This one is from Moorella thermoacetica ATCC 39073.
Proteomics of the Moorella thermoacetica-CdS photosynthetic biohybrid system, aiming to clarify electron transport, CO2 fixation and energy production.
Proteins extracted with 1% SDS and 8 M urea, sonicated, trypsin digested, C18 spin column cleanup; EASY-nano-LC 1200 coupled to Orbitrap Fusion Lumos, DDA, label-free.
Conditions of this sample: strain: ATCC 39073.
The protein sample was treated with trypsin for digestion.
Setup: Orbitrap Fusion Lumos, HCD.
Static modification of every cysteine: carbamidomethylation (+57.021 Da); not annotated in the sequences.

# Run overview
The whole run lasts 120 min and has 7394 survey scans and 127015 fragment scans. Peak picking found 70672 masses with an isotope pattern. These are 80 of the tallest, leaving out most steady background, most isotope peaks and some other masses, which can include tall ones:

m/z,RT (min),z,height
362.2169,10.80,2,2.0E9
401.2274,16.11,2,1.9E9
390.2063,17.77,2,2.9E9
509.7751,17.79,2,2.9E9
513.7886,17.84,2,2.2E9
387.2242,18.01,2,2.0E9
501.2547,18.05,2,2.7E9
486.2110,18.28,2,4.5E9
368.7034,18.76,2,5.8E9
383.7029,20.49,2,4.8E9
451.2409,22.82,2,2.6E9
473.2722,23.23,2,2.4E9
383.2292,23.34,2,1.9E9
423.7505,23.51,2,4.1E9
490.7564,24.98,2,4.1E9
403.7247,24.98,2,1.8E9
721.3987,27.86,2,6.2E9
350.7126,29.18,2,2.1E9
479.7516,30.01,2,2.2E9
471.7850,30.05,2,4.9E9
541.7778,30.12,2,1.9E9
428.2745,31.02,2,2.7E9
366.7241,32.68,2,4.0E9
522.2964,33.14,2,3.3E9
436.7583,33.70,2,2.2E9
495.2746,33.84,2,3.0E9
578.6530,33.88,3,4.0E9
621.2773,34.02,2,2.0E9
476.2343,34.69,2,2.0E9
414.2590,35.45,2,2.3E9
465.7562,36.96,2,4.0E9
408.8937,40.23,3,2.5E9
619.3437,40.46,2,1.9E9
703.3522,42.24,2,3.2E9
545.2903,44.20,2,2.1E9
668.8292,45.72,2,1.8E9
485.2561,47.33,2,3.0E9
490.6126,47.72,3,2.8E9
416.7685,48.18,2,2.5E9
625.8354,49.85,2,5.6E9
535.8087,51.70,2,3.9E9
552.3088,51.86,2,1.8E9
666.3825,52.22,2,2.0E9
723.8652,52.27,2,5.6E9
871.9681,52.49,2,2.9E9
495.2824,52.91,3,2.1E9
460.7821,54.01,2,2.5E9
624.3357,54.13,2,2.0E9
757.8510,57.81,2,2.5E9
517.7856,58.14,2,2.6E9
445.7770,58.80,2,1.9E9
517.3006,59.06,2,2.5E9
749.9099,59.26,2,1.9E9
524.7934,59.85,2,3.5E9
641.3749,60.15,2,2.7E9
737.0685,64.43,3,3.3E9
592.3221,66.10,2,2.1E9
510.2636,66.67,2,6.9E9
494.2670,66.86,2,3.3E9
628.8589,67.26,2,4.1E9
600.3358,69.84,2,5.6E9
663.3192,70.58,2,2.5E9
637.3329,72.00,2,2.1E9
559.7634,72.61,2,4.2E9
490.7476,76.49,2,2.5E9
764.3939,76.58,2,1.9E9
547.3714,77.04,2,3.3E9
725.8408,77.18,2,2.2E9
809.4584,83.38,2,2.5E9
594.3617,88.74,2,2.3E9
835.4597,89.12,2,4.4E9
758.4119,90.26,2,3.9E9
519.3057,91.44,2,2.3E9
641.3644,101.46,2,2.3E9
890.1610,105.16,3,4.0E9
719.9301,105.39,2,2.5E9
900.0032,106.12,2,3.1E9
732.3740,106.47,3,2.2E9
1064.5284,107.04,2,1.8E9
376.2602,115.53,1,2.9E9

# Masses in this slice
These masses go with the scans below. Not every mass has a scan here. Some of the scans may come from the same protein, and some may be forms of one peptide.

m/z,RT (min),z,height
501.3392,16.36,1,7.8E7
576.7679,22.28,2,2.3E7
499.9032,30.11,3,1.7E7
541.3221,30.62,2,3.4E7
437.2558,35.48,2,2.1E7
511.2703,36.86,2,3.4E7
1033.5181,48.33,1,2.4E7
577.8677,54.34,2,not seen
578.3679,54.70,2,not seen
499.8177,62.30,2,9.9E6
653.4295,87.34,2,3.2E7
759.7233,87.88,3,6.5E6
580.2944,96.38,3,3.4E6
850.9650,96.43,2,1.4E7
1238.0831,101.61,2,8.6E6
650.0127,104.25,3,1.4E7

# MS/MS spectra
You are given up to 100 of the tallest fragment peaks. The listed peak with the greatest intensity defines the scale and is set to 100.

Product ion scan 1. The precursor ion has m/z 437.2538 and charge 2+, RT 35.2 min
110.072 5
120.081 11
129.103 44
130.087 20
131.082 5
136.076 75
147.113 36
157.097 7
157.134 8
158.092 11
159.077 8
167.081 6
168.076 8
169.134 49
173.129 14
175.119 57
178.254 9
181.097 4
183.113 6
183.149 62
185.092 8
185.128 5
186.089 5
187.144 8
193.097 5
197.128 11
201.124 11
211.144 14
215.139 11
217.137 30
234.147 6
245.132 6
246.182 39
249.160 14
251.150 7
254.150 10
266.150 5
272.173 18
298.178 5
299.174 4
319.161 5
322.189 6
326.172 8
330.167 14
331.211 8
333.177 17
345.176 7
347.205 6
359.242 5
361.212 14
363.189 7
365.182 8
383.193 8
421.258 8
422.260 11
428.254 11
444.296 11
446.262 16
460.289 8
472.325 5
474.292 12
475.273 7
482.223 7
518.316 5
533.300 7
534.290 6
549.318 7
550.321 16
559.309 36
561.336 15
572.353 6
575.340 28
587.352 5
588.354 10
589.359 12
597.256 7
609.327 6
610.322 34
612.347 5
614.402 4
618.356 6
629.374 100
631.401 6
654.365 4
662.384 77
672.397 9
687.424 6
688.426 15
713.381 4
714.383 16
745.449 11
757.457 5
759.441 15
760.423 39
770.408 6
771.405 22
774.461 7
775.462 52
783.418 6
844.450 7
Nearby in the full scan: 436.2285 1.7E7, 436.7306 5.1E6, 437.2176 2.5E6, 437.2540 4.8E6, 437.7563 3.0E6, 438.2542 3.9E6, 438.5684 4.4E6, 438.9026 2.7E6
Fragment annotation:
m/z 147.113: y1 +K
m/z 246.182: y2 +V
m/z 361.212: y3 +D
m/z 474.292: y4 +I
m/z 575.340: y5 +T
m/z 688.426: y6 +I
m/z 745.449: y7 +G
m/z 186.089: b2 +QG
m/z 299.174: b3 +I
m/z 129.103: y1-H2O
m/z 130.087: y1-NH3
m/z 168.076: b2-H2O
m/z 383.193: b4-NH3
m/z 610.322: b6-H2O
m/z 158.092: a2
m/z 428.254: parent-H2O^2
Putative peptide: QGITIDVK
Confidence: very likely
Source protein: Ferrous iron transport protein B (Moth_1182, Q2RJ93)

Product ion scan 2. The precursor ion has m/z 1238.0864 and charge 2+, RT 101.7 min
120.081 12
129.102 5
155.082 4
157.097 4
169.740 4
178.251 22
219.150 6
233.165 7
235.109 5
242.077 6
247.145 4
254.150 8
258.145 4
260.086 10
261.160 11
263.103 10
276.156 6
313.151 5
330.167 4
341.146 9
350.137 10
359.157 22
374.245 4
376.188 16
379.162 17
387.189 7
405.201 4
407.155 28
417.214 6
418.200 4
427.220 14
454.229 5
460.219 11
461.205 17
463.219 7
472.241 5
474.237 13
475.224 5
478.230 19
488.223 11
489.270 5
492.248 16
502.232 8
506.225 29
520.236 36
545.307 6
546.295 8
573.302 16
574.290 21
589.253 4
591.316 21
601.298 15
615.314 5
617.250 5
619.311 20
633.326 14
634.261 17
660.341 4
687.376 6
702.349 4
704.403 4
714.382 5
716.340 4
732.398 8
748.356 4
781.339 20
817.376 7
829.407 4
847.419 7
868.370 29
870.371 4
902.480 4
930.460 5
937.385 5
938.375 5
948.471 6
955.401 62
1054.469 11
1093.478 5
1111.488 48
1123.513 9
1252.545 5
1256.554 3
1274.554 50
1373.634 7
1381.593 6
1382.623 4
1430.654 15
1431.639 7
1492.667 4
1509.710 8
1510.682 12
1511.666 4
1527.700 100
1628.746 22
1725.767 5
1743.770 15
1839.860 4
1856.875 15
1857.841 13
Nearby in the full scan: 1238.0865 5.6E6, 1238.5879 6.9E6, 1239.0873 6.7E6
Fragment annotation:
m/z 276.156: y2 +EK
m/z 405.201: y3 +E
m/z 634.261: y5 +ND
m/z 781.339: y6 +F
m/z 868.370: y7 +S
m/z 955.401: y8 +S
m/z 1054.469: y9 +V
m/z 1111.488: y10 +G
m/z 1274.554: y11 +Y
m/z 1373.634: y12 +V
m/z 1430.654: y13 +G
m/z 1527.700: y14 +P
m/z 1628.746: y15 +T
m/z 1743.770: y16 +D
m/z 1856.875: y17 +L
m/z 157.097: b2 +VG
m/z 359.157: b4 +SD
m/z 506.225: b5 +F
m/z 619.311: b6 +I
m/z 732.398: b7 +L
m/z 847.419: b8 +D
m/z 948.471: b9 +T
m/z 258.145: y2-H2O
m/z 387.189: y3-H2O
m/z 617.250: y5-NH3
m/z 937.385: y8-H2O
m/z 938.375: y8-NH3
m/z 1093.478: y10-H2O
m/z 1256.554: y11-H2O
m/z 1510.682: y14-NH3
m/z 1725.767: y16-H2O
m/z 341.146: b4-H2O
m/z 601.298: b6-H2O
m/z 714.382: b7-H2O
m/z 829.407: b8-H2O
m/z 930.460: b9-H2O
m/z 129.102: a2
m/z 478.230: a5
m/z 591.316: a6
m/z 704.403: a7
m/z 155.082: internal PG
m/z 233.165: internal FI-CO
m/z 235.109: internal SF
m/z 242.077: internal GSD-H2O
m/z 254.150: internal PGV
m/z 260.086: internal GSD
m/z 261.160: internal FI
m/z 263.103: internal DF
m/z 330.167: internal LDT
m/z 350.137: internal SDF
m/z 374.245: internal FIL
m/z 376.188: internal DFI
m/z 407.155: internal GSDF
m/z 417.214: internal PGVY
m/z 427.220: internal LDTP
m/z 463.219: internal SDFI
m/z 474.237: internal PGVYG
m/z 489.270: internal DFIL
m/z 573.302: internal PGVYGV
m/z 120.081: imm F
Putative peptide: VGSDFILDTPGVYGVSSFNDEEK
Confidence: near certain
Source protein: Ferrous iron transport protein B (Moth_1182, Q2RJ93)

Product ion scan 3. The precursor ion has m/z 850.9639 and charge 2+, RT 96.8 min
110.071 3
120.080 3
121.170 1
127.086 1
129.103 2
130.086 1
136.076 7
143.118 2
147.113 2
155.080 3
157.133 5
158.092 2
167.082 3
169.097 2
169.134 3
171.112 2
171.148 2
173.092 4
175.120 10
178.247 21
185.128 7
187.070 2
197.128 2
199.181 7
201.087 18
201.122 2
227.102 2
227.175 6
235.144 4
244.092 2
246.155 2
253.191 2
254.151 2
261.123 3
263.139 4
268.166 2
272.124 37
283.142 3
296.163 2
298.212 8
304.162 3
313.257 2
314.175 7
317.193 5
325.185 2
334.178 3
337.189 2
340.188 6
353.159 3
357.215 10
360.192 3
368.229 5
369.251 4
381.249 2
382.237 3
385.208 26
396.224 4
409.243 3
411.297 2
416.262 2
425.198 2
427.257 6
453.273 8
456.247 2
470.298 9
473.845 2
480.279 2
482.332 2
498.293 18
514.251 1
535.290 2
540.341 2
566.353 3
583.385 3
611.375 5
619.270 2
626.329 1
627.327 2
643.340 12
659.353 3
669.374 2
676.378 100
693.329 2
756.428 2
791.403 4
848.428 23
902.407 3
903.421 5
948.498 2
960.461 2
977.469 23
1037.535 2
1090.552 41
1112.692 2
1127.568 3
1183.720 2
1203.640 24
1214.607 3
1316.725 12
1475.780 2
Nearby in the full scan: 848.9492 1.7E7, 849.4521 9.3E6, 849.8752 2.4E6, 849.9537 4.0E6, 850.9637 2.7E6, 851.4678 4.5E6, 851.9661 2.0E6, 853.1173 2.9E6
Fragment annotation:
m/z 175.120: y1 +R
m/z 246.155: y2 +A
m/z 317.193: y3 +A
m/z 416.262: y4 +V
m/z 676.378: y6 +PY
m/z 791.403: y7 +D
m/z 848.428: y8 +G
m/z 977.469: y9 +E
m/z 1090.552: y10 +L
m/z 1203.640: y11 +I
m/z 1316.725: y12 +L
m/z 201.087: b2 +AE
m/z 272.124: b3 +A
m/z 385.208: b4 +L
m/z 498.293: b5 +L
m/z 611.375: b6 +I
m/z 158.092: y1-NH3
m/z 659.353: y6-NH3
m/z 480.279: b5-H2O
m/z 173.092: a2
m/z 357.215: a4
m/z 470.298: a5
m/z 583.385: a6
m/z 143.118: internal VA-CO
m/z 157.133: internal AL-CO
m/z 171.112: internal VA
m/z 185.128: internal AL
m/z 187.070: internal EG
m/z 199.181: internal LL-CO
m/z 227.175: internal LL
m/z 235.144: internal YV-CO
m/z 261.123: internal PY
m/z 263.139: internal YV
m/z 298.212: internal ALL
m/z 334.178: internal YVA
m/z 360.192: internal PYV
m/z 411.297: internal ALLI
m/z 427.257: internal EALL
m/z 136.076: imm Y
Putative peptide: AEALLILEGDPYVAAR
Confidence: near certain
Source protein: Ferrous iron transport protein B (Moth_1182, Q2RJ93)

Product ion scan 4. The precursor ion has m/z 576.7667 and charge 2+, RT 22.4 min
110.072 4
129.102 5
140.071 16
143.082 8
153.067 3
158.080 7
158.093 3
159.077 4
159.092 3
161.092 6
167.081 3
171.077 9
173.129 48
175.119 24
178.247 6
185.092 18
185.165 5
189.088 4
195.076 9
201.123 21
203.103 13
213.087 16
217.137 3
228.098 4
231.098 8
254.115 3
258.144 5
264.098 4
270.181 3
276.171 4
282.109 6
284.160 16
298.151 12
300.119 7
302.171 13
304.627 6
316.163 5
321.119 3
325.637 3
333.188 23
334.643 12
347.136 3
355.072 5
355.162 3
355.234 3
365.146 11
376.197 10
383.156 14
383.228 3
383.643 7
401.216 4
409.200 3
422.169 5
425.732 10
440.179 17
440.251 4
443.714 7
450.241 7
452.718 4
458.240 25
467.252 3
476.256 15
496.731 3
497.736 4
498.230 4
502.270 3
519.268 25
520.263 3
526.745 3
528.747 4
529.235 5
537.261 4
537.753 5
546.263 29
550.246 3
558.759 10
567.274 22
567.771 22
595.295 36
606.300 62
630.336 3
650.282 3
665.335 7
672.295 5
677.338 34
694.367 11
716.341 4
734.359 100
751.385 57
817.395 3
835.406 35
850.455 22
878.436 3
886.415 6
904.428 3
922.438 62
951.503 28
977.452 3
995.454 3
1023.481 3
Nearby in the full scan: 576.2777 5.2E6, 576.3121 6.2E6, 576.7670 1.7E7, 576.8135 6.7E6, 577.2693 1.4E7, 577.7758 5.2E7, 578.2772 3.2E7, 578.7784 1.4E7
Fragment annotation:
m/z 175.119: y1 +R
m/z 276.171: y2 +T
m/z 333.188: y3 +G
m/z 519.268: y4 +W
m/z 606.300: y5 +S
m/z 677.338: y6 +A
m/z 734.359: y7 +G
m/z 835.406: y8 +T
m/z 922.438: y9 +S
m/z 1023.481: y10 +T
m/z 231.098: b2 +ET
m/z 158.093: y1-NH3
m/z 316.163: y3-NH3
m/z 817.395: y8-H2O
m/z 409.200: y8-H2O^2
m/z 904.428: y9-H2O
m/z 452.718: y9-H2O^2
m/z 213.087: b2-H2O
m/z 300.119: b3-H2O
m/z 203.103: a2
m/z 159.092: imm W
Putative peptide: ETSTGASWGTR
Confidence: near certain
Source protein: Ferrous iron transport protein B (Moth_1182, Q2RJ93)
Probably mixed in: SLTVGVHGPER [z=2] - b2 201.123, b3 302.171, y3 401.216, y4 458.240, y5 595.295, y6 694.367, y7 751.385, y8 850.455, y9 951.503

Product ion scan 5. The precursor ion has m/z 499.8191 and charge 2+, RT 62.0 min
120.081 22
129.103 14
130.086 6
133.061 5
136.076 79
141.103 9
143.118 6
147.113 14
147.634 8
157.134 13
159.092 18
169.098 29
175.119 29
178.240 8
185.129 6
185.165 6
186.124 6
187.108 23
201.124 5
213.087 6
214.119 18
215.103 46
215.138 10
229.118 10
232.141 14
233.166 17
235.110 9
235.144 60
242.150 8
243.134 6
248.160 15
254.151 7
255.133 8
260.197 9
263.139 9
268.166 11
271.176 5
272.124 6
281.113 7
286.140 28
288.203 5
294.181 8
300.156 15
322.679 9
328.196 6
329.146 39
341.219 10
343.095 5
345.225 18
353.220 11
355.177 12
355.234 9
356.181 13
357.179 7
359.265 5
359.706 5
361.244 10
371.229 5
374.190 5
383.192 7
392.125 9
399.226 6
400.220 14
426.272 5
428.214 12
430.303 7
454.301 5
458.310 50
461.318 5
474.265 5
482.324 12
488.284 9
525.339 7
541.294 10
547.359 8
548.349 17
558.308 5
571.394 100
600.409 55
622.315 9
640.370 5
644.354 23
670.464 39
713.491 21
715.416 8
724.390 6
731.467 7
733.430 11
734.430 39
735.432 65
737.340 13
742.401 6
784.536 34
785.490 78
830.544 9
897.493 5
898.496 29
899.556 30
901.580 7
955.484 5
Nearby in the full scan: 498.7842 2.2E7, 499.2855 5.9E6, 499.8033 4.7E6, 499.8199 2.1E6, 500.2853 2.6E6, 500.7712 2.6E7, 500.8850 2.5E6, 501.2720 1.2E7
Fragment annotation:
m/z 147.113: y1 +K
m/z 260.197: y2 +I
m/z 359.265: y3 +V
m/z 430.303: y4 +A
m/z 600.409: y6 +VA
m/z 713.491: y7 +I
m/z 784.536: y8 +A
m/z 899.556: y9 +D
m/z 215.103: b2 +VD
m/z 286.140: b3 +A
m/z 399.226: b4 +I
m/z 640.370: b7 +VAA
m/z 129.103: y1-H2O
m/z 130.086: y1-NH3
m/z 187.108: a2
m/z 371.229: a4
Putative peptide: VDAIVAAVIK
Confidence: very likely
Source protein: Ferrous iron transport protein B (Moth_1182, Q2RJ93)
Probably mixed in: GGVDVIIIGR [z=2] - y1 175.119, b3 214.119, y2 232.141, b4 329.146, y3 345.225, b5 428.214, y4 458.310, y5 571.394, y6 670.464, y7 785.490

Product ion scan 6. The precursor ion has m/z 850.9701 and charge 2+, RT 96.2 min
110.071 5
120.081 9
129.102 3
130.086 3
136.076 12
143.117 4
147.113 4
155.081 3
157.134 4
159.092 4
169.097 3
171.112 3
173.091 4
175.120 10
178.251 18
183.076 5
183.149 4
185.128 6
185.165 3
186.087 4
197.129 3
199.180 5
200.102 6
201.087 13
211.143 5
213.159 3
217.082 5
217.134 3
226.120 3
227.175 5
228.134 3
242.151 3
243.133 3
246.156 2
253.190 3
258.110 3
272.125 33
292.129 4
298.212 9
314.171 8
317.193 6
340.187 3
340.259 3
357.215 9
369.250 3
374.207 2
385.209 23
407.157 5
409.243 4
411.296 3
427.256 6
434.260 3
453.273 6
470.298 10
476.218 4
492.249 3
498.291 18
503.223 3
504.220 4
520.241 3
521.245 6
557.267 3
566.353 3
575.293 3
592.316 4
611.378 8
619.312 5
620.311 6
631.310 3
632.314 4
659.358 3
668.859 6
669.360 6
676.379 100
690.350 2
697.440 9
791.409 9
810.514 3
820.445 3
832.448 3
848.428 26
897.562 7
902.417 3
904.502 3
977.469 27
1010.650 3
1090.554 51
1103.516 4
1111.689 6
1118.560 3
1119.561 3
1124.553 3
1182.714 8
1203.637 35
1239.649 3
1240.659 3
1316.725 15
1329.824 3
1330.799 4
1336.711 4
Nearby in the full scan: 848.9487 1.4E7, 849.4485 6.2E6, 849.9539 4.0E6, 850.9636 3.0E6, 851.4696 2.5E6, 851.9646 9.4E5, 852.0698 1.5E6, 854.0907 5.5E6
Same precursor as scan 3. The peaks in common include scan 3's y3, y6, y7, y8, y9, y10, y11 and y12.
Fragment annotation:
m/z 175.120: y1 +R
m/z 246.156: y2 +A
m/z 317.193: y3 +A
m/z 676.379: y6 +PYV
m/z 791.409: y7 +D
m/z 848.428: y8 +G
m/z 977.469: y9 +E
m/z 1090.554: y10 +L
m/z 1203.637: y11 +I
m/z 1316.725: y12 +L
m/z 201.087: b2 +AE
m/z 272.125: b3 +A
m/z 385.209: b4 +L
m/z 498.291: b5 +L
m/z 611.378: b6 +I
m/z 659.358: y6-NH3
m/z 183.076: b2-H2O
m/z 173.091: a2
m/z 357.215: a4
m/z 470.298: a5
m/z 143.117: internal VA-CO
m/z 157.134: internal AL-CO
m/z 171.112: internal VA
m/z 185.128: internal AL
m/z 199.180: internal LL-CO
m/z 227.175: internal LL
m/z 242.151: internal VAA
m/z 243.133: internal LE
m/z 298.212: internal ALL
m/z 314.171: internal EAL
m/z 340.259: internal LLI
m/z 411.296: internal ALLI
m/z 427.256: internal EALL
m/z 136.076: imm Y
Putative peptide: AEALLILEGDPYVAAR
Confidence: very likely
Source protein: Ferrous iron transport protein B (Moth_1182, Q2RJ93)

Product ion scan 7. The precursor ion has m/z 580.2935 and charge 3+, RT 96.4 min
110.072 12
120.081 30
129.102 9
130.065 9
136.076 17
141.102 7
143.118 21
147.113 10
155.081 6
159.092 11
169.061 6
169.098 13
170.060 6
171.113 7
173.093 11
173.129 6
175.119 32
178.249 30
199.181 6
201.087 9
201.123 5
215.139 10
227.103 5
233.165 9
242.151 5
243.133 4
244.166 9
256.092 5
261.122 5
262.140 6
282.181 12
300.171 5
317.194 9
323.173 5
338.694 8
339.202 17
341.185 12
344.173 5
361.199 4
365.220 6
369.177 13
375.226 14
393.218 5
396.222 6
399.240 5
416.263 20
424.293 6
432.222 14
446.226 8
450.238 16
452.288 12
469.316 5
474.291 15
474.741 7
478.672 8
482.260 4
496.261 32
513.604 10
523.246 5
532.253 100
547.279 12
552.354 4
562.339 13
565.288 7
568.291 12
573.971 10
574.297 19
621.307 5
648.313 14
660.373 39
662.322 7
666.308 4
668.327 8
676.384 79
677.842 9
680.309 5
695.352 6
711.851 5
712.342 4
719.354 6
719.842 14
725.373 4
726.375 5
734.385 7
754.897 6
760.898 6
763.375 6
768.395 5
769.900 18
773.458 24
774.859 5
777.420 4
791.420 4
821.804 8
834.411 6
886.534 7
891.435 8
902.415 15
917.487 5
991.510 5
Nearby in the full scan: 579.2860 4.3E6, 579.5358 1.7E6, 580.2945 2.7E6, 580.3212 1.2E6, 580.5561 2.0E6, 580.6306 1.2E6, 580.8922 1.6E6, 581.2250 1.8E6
Against scan 6, the neutral mass is about 37.93 Da heavier. Shared peaks include scan 6's b2, y1, y3, y6 and y7.
Fragment annotation:
m/z 175.119: y1 +R
m/z 317.194: y3 +AA
m/z 416.263: y4 +V
m/z 676.384: y6 +PY
m/z 338.694: y6^2
m/z 791.420: y7 +D
m/z 621.307: y11^2
m/z 677.842: y12^2 +L
m/z 734.385: y13^2 +L
m/z 769.900: y14^2 +A
m/z 513.604: y14^3
m/z 834.411: y15^2 +E
m/z 201.087: b2 +AE
m/z 300.171: y3-NH3
m/z 399.240: y4-NH3
m/z 725.373: y13-H2O^2
m/z 760.898: y14-H2O^2
m/z 173.093: a2
m/z 574.297: parent-H2O^3
m/z 242.151: internal VAA
m/z 136.076: imm Y
Putative peptide: AEALLILEGDPYVAAR + a calcium ion in place of two protons (+37.947 Da) (site open)
Confidence: very likely
Source protein: Ferrous iron transport protein B (Moth_1182, Q2RJ93)

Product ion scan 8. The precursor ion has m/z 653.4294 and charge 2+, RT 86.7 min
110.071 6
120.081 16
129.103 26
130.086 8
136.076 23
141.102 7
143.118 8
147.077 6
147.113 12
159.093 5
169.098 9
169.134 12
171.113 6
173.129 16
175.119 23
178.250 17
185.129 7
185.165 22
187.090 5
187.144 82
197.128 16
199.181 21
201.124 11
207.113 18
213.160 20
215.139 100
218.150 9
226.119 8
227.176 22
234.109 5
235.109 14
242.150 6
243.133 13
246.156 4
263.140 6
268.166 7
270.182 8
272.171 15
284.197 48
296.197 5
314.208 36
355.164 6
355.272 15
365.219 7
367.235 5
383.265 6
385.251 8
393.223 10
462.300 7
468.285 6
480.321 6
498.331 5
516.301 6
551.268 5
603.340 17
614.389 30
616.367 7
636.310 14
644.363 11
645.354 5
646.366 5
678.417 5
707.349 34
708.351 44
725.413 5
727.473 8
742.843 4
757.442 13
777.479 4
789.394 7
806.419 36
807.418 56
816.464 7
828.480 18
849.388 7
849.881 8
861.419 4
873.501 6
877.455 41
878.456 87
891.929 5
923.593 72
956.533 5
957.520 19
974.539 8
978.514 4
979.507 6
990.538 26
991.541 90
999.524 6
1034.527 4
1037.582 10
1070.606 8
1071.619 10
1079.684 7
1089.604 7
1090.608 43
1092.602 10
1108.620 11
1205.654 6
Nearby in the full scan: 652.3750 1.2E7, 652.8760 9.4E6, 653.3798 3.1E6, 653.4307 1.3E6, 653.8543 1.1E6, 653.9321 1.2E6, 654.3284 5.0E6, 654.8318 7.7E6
Fragment annotation:
m/z 147.113: y1 +K
m/z 614.389: y6
m/z 727.473: y7 +I
m/z 923.593: y9 +PV
m/z 462.300: y9^2
m/z 1079.684: y11 +GV
m/z 227.176: b2 +LL
m/z 284.197: b3 +G
m/z 383.265: b4 +V
m/z 480.321: b5 +P
m/z 129.103: y1-H2O
m/z 130.086: y1-NH3
m/z 199.181: a2
m/z 355.272: a4
Putative peptide: LLGVPVIPTVAVK
Confidence: near certain
Source protein: Ferrous iron transport protein B (Moth_1182, Q2RJ93)

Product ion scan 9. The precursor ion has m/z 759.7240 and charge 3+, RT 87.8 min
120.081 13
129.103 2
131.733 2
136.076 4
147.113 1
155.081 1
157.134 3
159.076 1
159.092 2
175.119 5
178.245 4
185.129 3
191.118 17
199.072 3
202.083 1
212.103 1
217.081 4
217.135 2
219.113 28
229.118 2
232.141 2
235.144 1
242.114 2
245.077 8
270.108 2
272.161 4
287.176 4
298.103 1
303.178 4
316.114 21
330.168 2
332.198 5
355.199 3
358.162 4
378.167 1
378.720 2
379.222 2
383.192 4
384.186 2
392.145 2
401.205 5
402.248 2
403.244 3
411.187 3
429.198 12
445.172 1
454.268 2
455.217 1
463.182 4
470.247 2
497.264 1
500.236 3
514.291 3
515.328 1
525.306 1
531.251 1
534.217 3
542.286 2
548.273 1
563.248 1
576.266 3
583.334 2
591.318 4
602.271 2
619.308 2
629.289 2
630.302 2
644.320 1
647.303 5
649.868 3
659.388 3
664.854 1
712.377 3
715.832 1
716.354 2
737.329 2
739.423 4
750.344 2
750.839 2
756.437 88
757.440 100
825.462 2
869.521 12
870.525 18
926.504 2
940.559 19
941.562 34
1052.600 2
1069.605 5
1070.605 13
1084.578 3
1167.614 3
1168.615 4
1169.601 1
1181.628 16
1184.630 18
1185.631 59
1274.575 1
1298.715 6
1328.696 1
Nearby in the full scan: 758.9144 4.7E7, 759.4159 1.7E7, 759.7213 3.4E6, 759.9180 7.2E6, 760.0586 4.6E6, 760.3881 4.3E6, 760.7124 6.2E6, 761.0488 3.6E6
Fragment annotation:
m/z 175.119: y1 +R
m/z 470.247: y4 +SHA
m/z 583.334: y5 +I
m/z 712.377: y6 +E
m/z 825.462: y7 +L
m/z 926.504: y8 +T
m/z 1084.578: y10 +GT
m/z 1181.628: y11 +P
m/z 591.318: y11^2
m/z 1328.696: y12 +F
m/z 664.854: y12^2
m/z 159.076: b2 +TG
m/z 272.161: b3 +L
m/z 120.081: imm F
m/z 136.076: imm Y
Putative peptide: TGLYVDVSNFPGTTLEISHAR
Confidence: very likely
Source protein: Ferrous iron transport protein B (Moth_1182, Q2RJ93)

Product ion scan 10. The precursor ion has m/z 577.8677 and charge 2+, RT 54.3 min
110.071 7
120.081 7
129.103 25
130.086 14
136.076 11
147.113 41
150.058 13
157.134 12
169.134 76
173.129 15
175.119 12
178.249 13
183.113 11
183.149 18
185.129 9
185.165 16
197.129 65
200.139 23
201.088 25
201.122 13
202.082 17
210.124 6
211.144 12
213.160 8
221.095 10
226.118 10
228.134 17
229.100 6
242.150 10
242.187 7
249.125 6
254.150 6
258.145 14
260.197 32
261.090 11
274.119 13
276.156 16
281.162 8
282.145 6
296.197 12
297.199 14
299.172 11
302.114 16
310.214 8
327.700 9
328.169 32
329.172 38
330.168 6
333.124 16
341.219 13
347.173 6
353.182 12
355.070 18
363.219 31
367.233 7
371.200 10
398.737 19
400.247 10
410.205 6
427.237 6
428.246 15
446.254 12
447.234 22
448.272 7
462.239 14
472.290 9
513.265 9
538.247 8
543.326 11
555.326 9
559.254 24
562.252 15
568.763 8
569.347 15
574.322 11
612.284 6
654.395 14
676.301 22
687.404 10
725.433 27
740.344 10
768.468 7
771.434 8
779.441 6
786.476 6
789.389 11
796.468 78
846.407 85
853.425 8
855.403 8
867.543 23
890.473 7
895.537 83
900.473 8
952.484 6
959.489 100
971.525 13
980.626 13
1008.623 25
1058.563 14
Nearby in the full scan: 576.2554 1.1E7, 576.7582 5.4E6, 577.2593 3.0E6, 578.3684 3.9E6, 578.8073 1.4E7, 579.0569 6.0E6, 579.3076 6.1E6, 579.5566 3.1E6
Relative to scan 5, this peptide measures about 156.10 Da heavier. Recurring here: that scan's y1 and y2. Moved by the same mass: that scan's b2 to 371.200 (b3 here), b4 to 555.326 (b5 here), b7 to 796.468 (b8 here).
Fragment annotation:
m/z 147.113: y1 +K
m/z 260.197: y2 +I
m/z 371.200: b3 +RVD
m/z 555.326: b5 +AI
m/z 654.395: b6 +V
m/z 327.700: b6^2
m/z 725.433: b7 +A
m/z 363.219: b7^2
m/z 796.468: b8 +A
m/z 398.737: b8^2
m/z 895.537: b9 +V
m/z 448.272: b9^2
m/z 1008.623: b10 +I
m/z 129.103: y1-H2O
m/z 130.086: y1-NH3
m/z 242.187: y2-H2O
m/z 779.441: b8-NH3
m/z 768.468: a8
m/z 867.543: a9
m/z 980.626: a10
m/z 242.150: internal VAA
m/z 341.219: internal VAAV
Putative peptide: RVDAIVAAVIK
Confidence: near certain
Source protein: Ferrous iron transport protein B (Moth_1182, Q2RJ93)

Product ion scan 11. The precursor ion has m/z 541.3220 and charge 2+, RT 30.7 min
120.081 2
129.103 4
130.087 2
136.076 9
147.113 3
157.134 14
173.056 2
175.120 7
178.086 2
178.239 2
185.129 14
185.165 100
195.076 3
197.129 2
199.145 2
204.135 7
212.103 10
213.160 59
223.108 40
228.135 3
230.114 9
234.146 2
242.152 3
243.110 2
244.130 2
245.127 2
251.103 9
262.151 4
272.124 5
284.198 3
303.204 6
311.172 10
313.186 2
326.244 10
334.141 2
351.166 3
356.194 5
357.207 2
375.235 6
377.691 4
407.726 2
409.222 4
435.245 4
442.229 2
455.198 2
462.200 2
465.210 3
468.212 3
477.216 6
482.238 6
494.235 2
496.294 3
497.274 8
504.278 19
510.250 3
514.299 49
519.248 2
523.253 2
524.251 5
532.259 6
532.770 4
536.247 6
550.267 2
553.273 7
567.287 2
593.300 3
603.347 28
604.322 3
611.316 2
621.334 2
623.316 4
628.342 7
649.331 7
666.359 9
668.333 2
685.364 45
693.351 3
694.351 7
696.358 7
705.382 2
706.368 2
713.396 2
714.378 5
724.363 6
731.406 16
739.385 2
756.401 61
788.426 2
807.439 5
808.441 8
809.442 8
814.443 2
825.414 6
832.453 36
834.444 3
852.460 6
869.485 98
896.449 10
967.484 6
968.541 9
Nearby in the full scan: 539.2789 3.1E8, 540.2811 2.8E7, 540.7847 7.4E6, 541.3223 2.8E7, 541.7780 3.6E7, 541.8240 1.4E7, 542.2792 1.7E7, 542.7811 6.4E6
Fragment annotation:
m/z 147.113: y1 +K
m/z 204.135: y2 +G
m/z 303.204: y3 +V
m/z 514.299: y5 +PN
m/z 628.342: y6 +N
m/z 685.364: y7 +G
m/z 756.401: y8 +A
m/z 869.485: y9 +L
m/z 435.245: y9^2
m/z 213.160: b2 +IV
m/z 326.244: b3 +L
m/z 129.103: y1-H2O
m/z 130.087: y1-NH3
m/z 497.274: y5-NH3
m/z 611.316: y6-NH3
m/z 668.333: y7-NH3
m/z 852.460: y9-NH3
m/z 185.165: a2
m/z 157.134: internal LA-CO
m/z 185.129: internal LA
m/z 212.103: internal NP
m/z 242.152: internal LAG
m/z 243.110: internal AGN
m/z 284.198: internal VLA
m/z 311.172: internal PNV
m/z 356.194: internal LAGN
Putative peptide: IVLAGNPNVGK
Confidence: near certain
Source protein: Ferrous iron transport protein B (Moth_1182, Q2RJ93)
Probably mixed in: SYTQVEISR [z=2] - y1 175.120, b2 251.103, y2 262.151, y3 375.235, y4 504.278, y5 603.347, y6 731.406, y7 832.453

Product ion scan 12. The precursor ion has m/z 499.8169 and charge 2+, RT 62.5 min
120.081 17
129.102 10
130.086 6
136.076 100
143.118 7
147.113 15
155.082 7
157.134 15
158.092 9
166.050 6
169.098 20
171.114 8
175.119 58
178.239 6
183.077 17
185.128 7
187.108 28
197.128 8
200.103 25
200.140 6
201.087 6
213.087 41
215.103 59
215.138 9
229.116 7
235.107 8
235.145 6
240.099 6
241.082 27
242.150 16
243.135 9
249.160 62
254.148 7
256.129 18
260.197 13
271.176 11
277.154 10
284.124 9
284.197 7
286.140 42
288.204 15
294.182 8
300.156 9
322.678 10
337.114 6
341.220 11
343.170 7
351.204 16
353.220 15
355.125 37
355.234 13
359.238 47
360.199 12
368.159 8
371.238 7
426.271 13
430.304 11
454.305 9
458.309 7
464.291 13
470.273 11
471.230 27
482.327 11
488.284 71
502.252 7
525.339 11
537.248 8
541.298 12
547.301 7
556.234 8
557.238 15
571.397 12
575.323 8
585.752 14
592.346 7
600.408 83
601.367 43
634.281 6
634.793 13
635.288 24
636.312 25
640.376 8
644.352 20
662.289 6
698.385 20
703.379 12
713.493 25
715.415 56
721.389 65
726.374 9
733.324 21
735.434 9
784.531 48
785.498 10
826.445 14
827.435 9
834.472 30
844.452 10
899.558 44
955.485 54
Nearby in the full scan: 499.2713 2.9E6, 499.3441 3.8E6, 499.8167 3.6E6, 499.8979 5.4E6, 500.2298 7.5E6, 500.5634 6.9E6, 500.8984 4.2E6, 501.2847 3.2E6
The same precursor as scan 5 and at about the same time. Shared peaks include that scan's b3, y1, y2, y4, y6, y7, y8 and y9.
Fragment annotation:
m/z 147.113: y1 +K
m/z 260.197: y2 +I
m/z 430.304: y4 +AV
m/z 600.408: y6 +VA
m/z 713.493: y7 +I
m/z 784.531: y8 +A
m/z 899.558: y9 +D
m/z 215.103: b2 +VD
m/z 286.140: b3 +A
m/z 129.102: y1-H2O
m/z 130.086: y1-NH3
m/z 187.108: a2
Putative peptide: VDAIVAAVIK
Confidence: near certain
Source protein: Ferrous iron transport protein B (Moth_1182, Q2RJ93)
Probably mixed in: YLEQLGFK [z=2] - b2 277.154, y2 294.182, y3 351.204, y5 592.346, y6 721.389, y7 834.472

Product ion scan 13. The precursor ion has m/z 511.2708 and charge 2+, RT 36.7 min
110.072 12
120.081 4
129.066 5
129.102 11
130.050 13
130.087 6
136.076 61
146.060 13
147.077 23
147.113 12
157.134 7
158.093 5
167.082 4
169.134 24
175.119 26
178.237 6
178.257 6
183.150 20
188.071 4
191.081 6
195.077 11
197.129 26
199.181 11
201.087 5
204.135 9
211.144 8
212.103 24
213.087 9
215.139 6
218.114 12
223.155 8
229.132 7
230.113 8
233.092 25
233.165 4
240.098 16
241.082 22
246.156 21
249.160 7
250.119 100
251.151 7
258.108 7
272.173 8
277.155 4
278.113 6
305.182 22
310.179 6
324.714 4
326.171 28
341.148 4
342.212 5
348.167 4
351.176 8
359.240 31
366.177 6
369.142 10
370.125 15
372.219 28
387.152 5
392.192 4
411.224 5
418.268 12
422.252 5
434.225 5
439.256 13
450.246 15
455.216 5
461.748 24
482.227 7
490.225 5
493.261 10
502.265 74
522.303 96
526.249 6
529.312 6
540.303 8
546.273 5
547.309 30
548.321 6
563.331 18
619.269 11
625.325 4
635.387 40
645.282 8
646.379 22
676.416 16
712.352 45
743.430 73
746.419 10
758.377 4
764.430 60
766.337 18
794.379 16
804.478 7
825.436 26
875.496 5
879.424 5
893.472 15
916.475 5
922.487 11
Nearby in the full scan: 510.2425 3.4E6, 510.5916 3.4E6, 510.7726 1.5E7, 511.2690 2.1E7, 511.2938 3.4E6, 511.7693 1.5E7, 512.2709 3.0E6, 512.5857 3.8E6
Fragment annotation:
m/z 175.119: y1 +R
m/z 246.156: y2 +A
m/z 359.240: y3 +L
m/z 522.303: y4 +Y
m/z 635.387: y5 +I
m/z 764.430: y6 +E
m/z 893.472: y7 +E
m/z 258.108: b2 +QE
m/z 387.152: b3 +E
m/z 158.093: y1-NH3
m/z 229.132: y2-NH3
m/z 342.212: y3-NH3
m/z 746.419: y6-H2O
m/z 240.098: b2-H2O
m/z 241.082: b2-NH3
m/z 369.142: b3-H2O
m/z 370.125: b3-NH3
m/z 482.227: b4-H2O
m/z 645.282: b5-H2O
m/z 758.377: b6-H2O
m/z 230.113: a2
m/z 502.265: parent-H2O^2
m/z 136.076: imm Y
Putative peptide: QEEIYLAR
Confidence: near certain
Source protein: Ferrous iron transport protein B (Moth_1182, Q2RJ93)
Probably mixed in: NYPVELTGK [z=2] - y1 147.113, y2 204.135, b2 278.113, y3 305.182, y4 418.268, y5 547.309, y6 646.379, y7 743.430

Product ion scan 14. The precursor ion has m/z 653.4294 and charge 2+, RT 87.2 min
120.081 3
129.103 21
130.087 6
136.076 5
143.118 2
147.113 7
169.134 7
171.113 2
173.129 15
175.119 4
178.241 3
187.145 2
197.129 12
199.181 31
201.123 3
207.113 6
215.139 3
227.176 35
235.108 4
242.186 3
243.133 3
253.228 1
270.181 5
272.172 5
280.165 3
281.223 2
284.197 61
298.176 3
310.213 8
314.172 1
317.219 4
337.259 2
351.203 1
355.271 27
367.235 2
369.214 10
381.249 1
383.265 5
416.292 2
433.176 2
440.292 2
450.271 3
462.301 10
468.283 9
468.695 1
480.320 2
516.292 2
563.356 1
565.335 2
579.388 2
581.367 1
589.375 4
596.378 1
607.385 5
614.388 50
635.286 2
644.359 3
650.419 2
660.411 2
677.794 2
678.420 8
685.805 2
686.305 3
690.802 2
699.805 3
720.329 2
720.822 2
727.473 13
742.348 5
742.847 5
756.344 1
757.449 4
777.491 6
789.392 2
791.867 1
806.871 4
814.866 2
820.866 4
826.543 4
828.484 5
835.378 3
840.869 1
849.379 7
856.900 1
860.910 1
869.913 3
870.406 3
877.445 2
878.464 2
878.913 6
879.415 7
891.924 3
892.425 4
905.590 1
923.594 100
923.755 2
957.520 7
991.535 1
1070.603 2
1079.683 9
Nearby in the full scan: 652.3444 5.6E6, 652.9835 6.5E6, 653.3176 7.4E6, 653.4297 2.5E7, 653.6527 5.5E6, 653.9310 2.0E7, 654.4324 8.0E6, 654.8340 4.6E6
Same precursor as scan 8 and at about the same time. The peaks in common include scan 8's b4, b5, y1, y6, y7, y9, y9^2 and y11.
Fragment annotation:
m/z 147.113: y1 +K
m/z 317.219: y3 +AV
m/z 416.292: y4 +V
m/z 614.388: y6 +PT
m/z 727.473: y7 +I
m/z 826.543: y8 +V
m/z 923.594: y9 +P
m/z 462.301: y9^2
m/z 1079.683: y11 +GV
m/z 227.176: b2 +LL
m/z 284.197: b3 +G
m/z 383.265: b4 +V
m/z 480.320: b5 +P
m/z 579.388: b6 +V
m/z 129.103: y1-H2O
m/z 130.087: y1-NH3
m/z 596.378: y6-H2O
m/z 905.590: y9-H2O
m/z 199.181: a2
m/z 355.271: a4
m/z 143.118: internal LG-CO
m/z 169.134: internal VP-CO
m/z 171.113: internal LG
m/z 173.129: internal TV-CO
m/z 197.129: internal VP
m/z 201.123: internal TV
m/z 270.181: internal LGV
m/z 280.165: internal PTV-H2O
m/z 298.176: internal PTV
m/z 310.213: internal PVI
m/z 367.235: internal LGVP
m/z 369.214: internal PTVA
m/z 468.283: internal PTVAV
m/z 607.385: internal PVIPTV
Putative peptide: LLGVPVIPTVAVK
Confidence: near certain
Source protein: Ferrous iron transport protein B (Moth_1182, Q2RJ93)

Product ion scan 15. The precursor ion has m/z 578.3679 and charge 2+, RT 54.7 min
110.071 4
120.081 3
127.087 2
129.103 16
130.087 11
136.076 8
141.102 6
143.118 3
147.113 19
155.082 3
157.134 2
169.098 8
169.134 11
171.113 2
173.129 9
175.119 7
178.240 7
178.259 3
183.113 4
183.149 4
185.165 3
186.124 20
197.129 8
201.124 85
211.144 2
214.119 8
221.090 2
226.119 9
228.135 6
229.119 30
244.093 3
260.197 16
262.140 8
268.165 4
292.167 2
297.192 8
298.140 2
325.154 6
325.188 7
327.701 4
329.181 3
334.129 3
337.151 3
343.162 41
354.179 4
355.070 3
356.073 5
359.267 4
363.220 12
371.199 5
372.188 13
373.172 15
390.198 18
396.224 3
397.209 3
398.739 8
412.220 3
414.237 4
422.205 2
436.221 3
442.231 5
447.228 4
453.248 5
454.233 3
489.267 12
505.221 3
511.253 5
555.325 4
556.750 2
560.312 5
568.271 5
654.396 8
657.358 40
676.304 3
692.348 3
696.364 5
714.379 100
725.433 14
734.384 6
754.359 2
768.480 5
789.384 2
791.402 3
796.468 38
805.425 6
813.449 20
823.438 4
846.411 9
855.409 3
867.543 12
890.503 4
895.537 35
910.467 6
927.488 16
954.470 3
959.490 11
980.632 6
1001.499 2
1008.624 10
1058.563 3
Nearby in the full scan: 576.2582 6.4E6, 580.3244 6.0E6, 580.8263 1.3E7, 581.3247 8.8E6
Fragment annotation:
m/z 147.113: y1 +K
m/z 260.197: y2 +I
m/z 359.267: y3 +V
m/z 555.325: b5
m/z 654.396: b6 +V
m/z 327.701: b6^2
m/z 725.433: b7 +A
m/z 363.220: b7^2
m/z 796.468: b8 +A
m/z 398.739: b8^2
m/z 895.537: b9 +V
m/z 1008.624: b10 +I
m/z 129.103: y1-H2O
m/z 130.087: y1-NH3
m/z 354.179: b3-NH3
m/z 768.480: a8
m/z 867.543: a9
m/z 980.632: a10
Putative peptide: RVDAIVAAVIK selected as M+1
Confidence: near certain
Source protein: Ferrous iron transport protein B (Moth_1182, Q2RJ93)

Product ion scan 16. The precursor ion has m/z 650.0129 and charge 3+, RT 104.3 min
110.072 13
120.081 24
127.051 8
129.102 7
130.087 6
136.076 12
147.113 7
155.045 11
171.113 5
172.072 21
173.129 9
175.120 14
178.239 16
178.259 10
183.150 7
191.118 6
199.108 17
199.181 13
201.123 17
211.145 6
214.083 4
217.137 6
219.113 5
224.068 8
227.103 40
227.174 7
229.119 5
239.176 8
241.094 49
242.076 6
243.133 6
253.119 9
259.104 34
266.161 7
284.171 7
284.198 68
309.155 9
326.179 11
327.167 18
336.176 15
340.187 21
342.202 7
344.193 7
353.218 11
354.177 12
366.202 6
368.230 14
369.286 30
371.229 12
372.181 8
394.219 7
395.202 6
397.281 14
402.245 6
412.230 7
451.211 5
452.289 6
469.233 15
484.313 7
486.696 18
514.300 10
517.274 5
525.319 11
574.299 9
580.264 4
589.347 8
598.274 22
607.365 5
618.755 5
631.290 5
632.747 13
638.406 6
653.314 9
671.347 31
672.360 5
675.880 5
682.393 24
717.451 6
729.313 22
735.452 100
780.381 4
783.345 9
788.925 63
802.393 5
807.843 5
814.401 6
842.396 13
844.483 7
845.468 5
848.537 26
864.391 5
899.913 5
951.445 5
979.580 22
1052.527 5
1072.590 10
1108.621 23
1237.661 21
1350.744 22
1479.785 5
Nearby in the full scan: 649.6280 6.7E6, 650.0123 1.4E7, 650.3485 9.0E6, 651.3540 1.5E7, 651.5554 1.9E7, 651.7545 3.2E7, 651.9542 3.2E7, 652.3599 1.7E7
Fragment annotation:
m/z 147.113: y1 +K
m/z 284.171: y2 +H
m/z 412.230: y3 +Q
m/z 525.319: y4 +L
m/z 638.406: y5 +L
m/z 735.452: y6 +P
m/z 368.230: y6^2
m/z 848.537: y7 +L
m/z 979.580: y8 +M
m/z 1108.621: y9 +E
m/z 1237.661: y10 +E
m/z 1350.744: y11 +L
m/z 675.880: y11^2
m/z 1479.785: y12 +E
m/z 788.925: y13^2 +P
m/z 845.468: y14^2 +L
m/z 172.072: b2 +GN
m/z 259.104: b3 +S
m/z 129.102: y1-H2O
m/z 130.087: y1-NH3
m/z 266.161: y2-H2O
m/z 394.219: y3-H2O
m/z 395.202: y3-NH3
m/z 155.045: b2-NH3
m/z 241.094: b3-H2O
m/z 242.076: b3-NH3
m/z 354.177: b4-H2O
m/z 951.445: b9-H2O
m/z 173.129: internal SL-CO
m/z 183.150: internal LP-CO
m/z 199.108: internal PE-CO
m/z 199.181: internal LL-CO
m/z 201.123: internal SL
m/z 211.145: internal LP
m/z 227.103: internal PE
m/z 227.174: internal LL
m/z 243.133: internal EL
m/z 340.187: internal LPE
m/z 452.289: internal PLLQ
m/z 469.233: internal PELE
m/z 589.347: internal PLLQH
m/z 598.274: internal PELEE
m/z 729.313: internal PELEEM
m/z 110.072: imm H
Putative peptide: GNSLPELEEMLPLLQHK
Confidence: near certain
Source protein: Ferrous iron transport protein B (Moth_1182, Q2RJ93)

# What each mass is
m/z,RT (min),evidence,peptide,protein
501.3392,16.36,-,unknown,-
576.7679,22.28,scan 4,ETSTGASWGTR,Ferrous iron transport protein B (Q2RJ93)
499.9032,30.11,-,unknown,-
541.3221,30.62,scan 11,IVLAGNPNVGK,Ferrous iron transport protein B (Q2RJ93)
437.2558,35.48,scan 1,QGITIDVK,Ferrous iron transport protein B (Q2RJ93)
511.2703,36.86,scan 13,QEEIYLAR,Ferrous iron transport protein B (Q2RJ93)
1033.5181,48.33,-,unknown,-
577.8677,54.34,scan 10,RVDAIVAAVIK,Ferrous iron transport protein B (Q2RJ93)
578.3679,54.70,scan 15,RVDAIVAAVIK selected as M+1,Ferrous iron transport protein B (Q2RJ93)
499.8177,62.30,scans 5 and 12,VDAIVAAVIK,Ferrous iron transport protein B (Q2RJ93)
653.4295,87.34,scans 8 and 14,LLGVPVIPTVAVK,Ferrous iron transport protein B (Q2RJ93)
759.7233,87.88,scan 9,TGLYVDVSNFPGTTLEISHAR,Ferrous iron transport protein B (Q2RJ93)
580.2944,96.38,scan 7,"AEALLILEGDPYVAAR, carrying a calcium ion in place of two protons (+37.947 Da) at an undetermined site",Ferrous iron transport protein B (Q2RJ93)
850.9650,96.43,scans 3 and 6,AEALLILEGDPYVAAR,Ferrous iron transport protein B (Q2RJ93)
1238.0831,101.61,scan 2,VGSDFILDTPGVYGVSSFNDEEK,Ferrous iron transport protein B (Q2RJ93)
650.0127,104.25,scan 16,GNSLPELEEMLPLLQHK,Ferrous iron transport protein B (Q2RJ93)

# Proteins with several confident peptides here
- Scans 1, 2, 3, 4, 5, 6, 7, 8, 9, 10, 11, 12, 13, 14, 15 and 16: 11 peptides of Ferrous iron transport protein B (Moth_1182, Q2RJ93). These scans cover residues 19-29, 37-80, 131-138, 143-155, 172-188, 193-208, 217-224 and 227-248 of its 614 residues.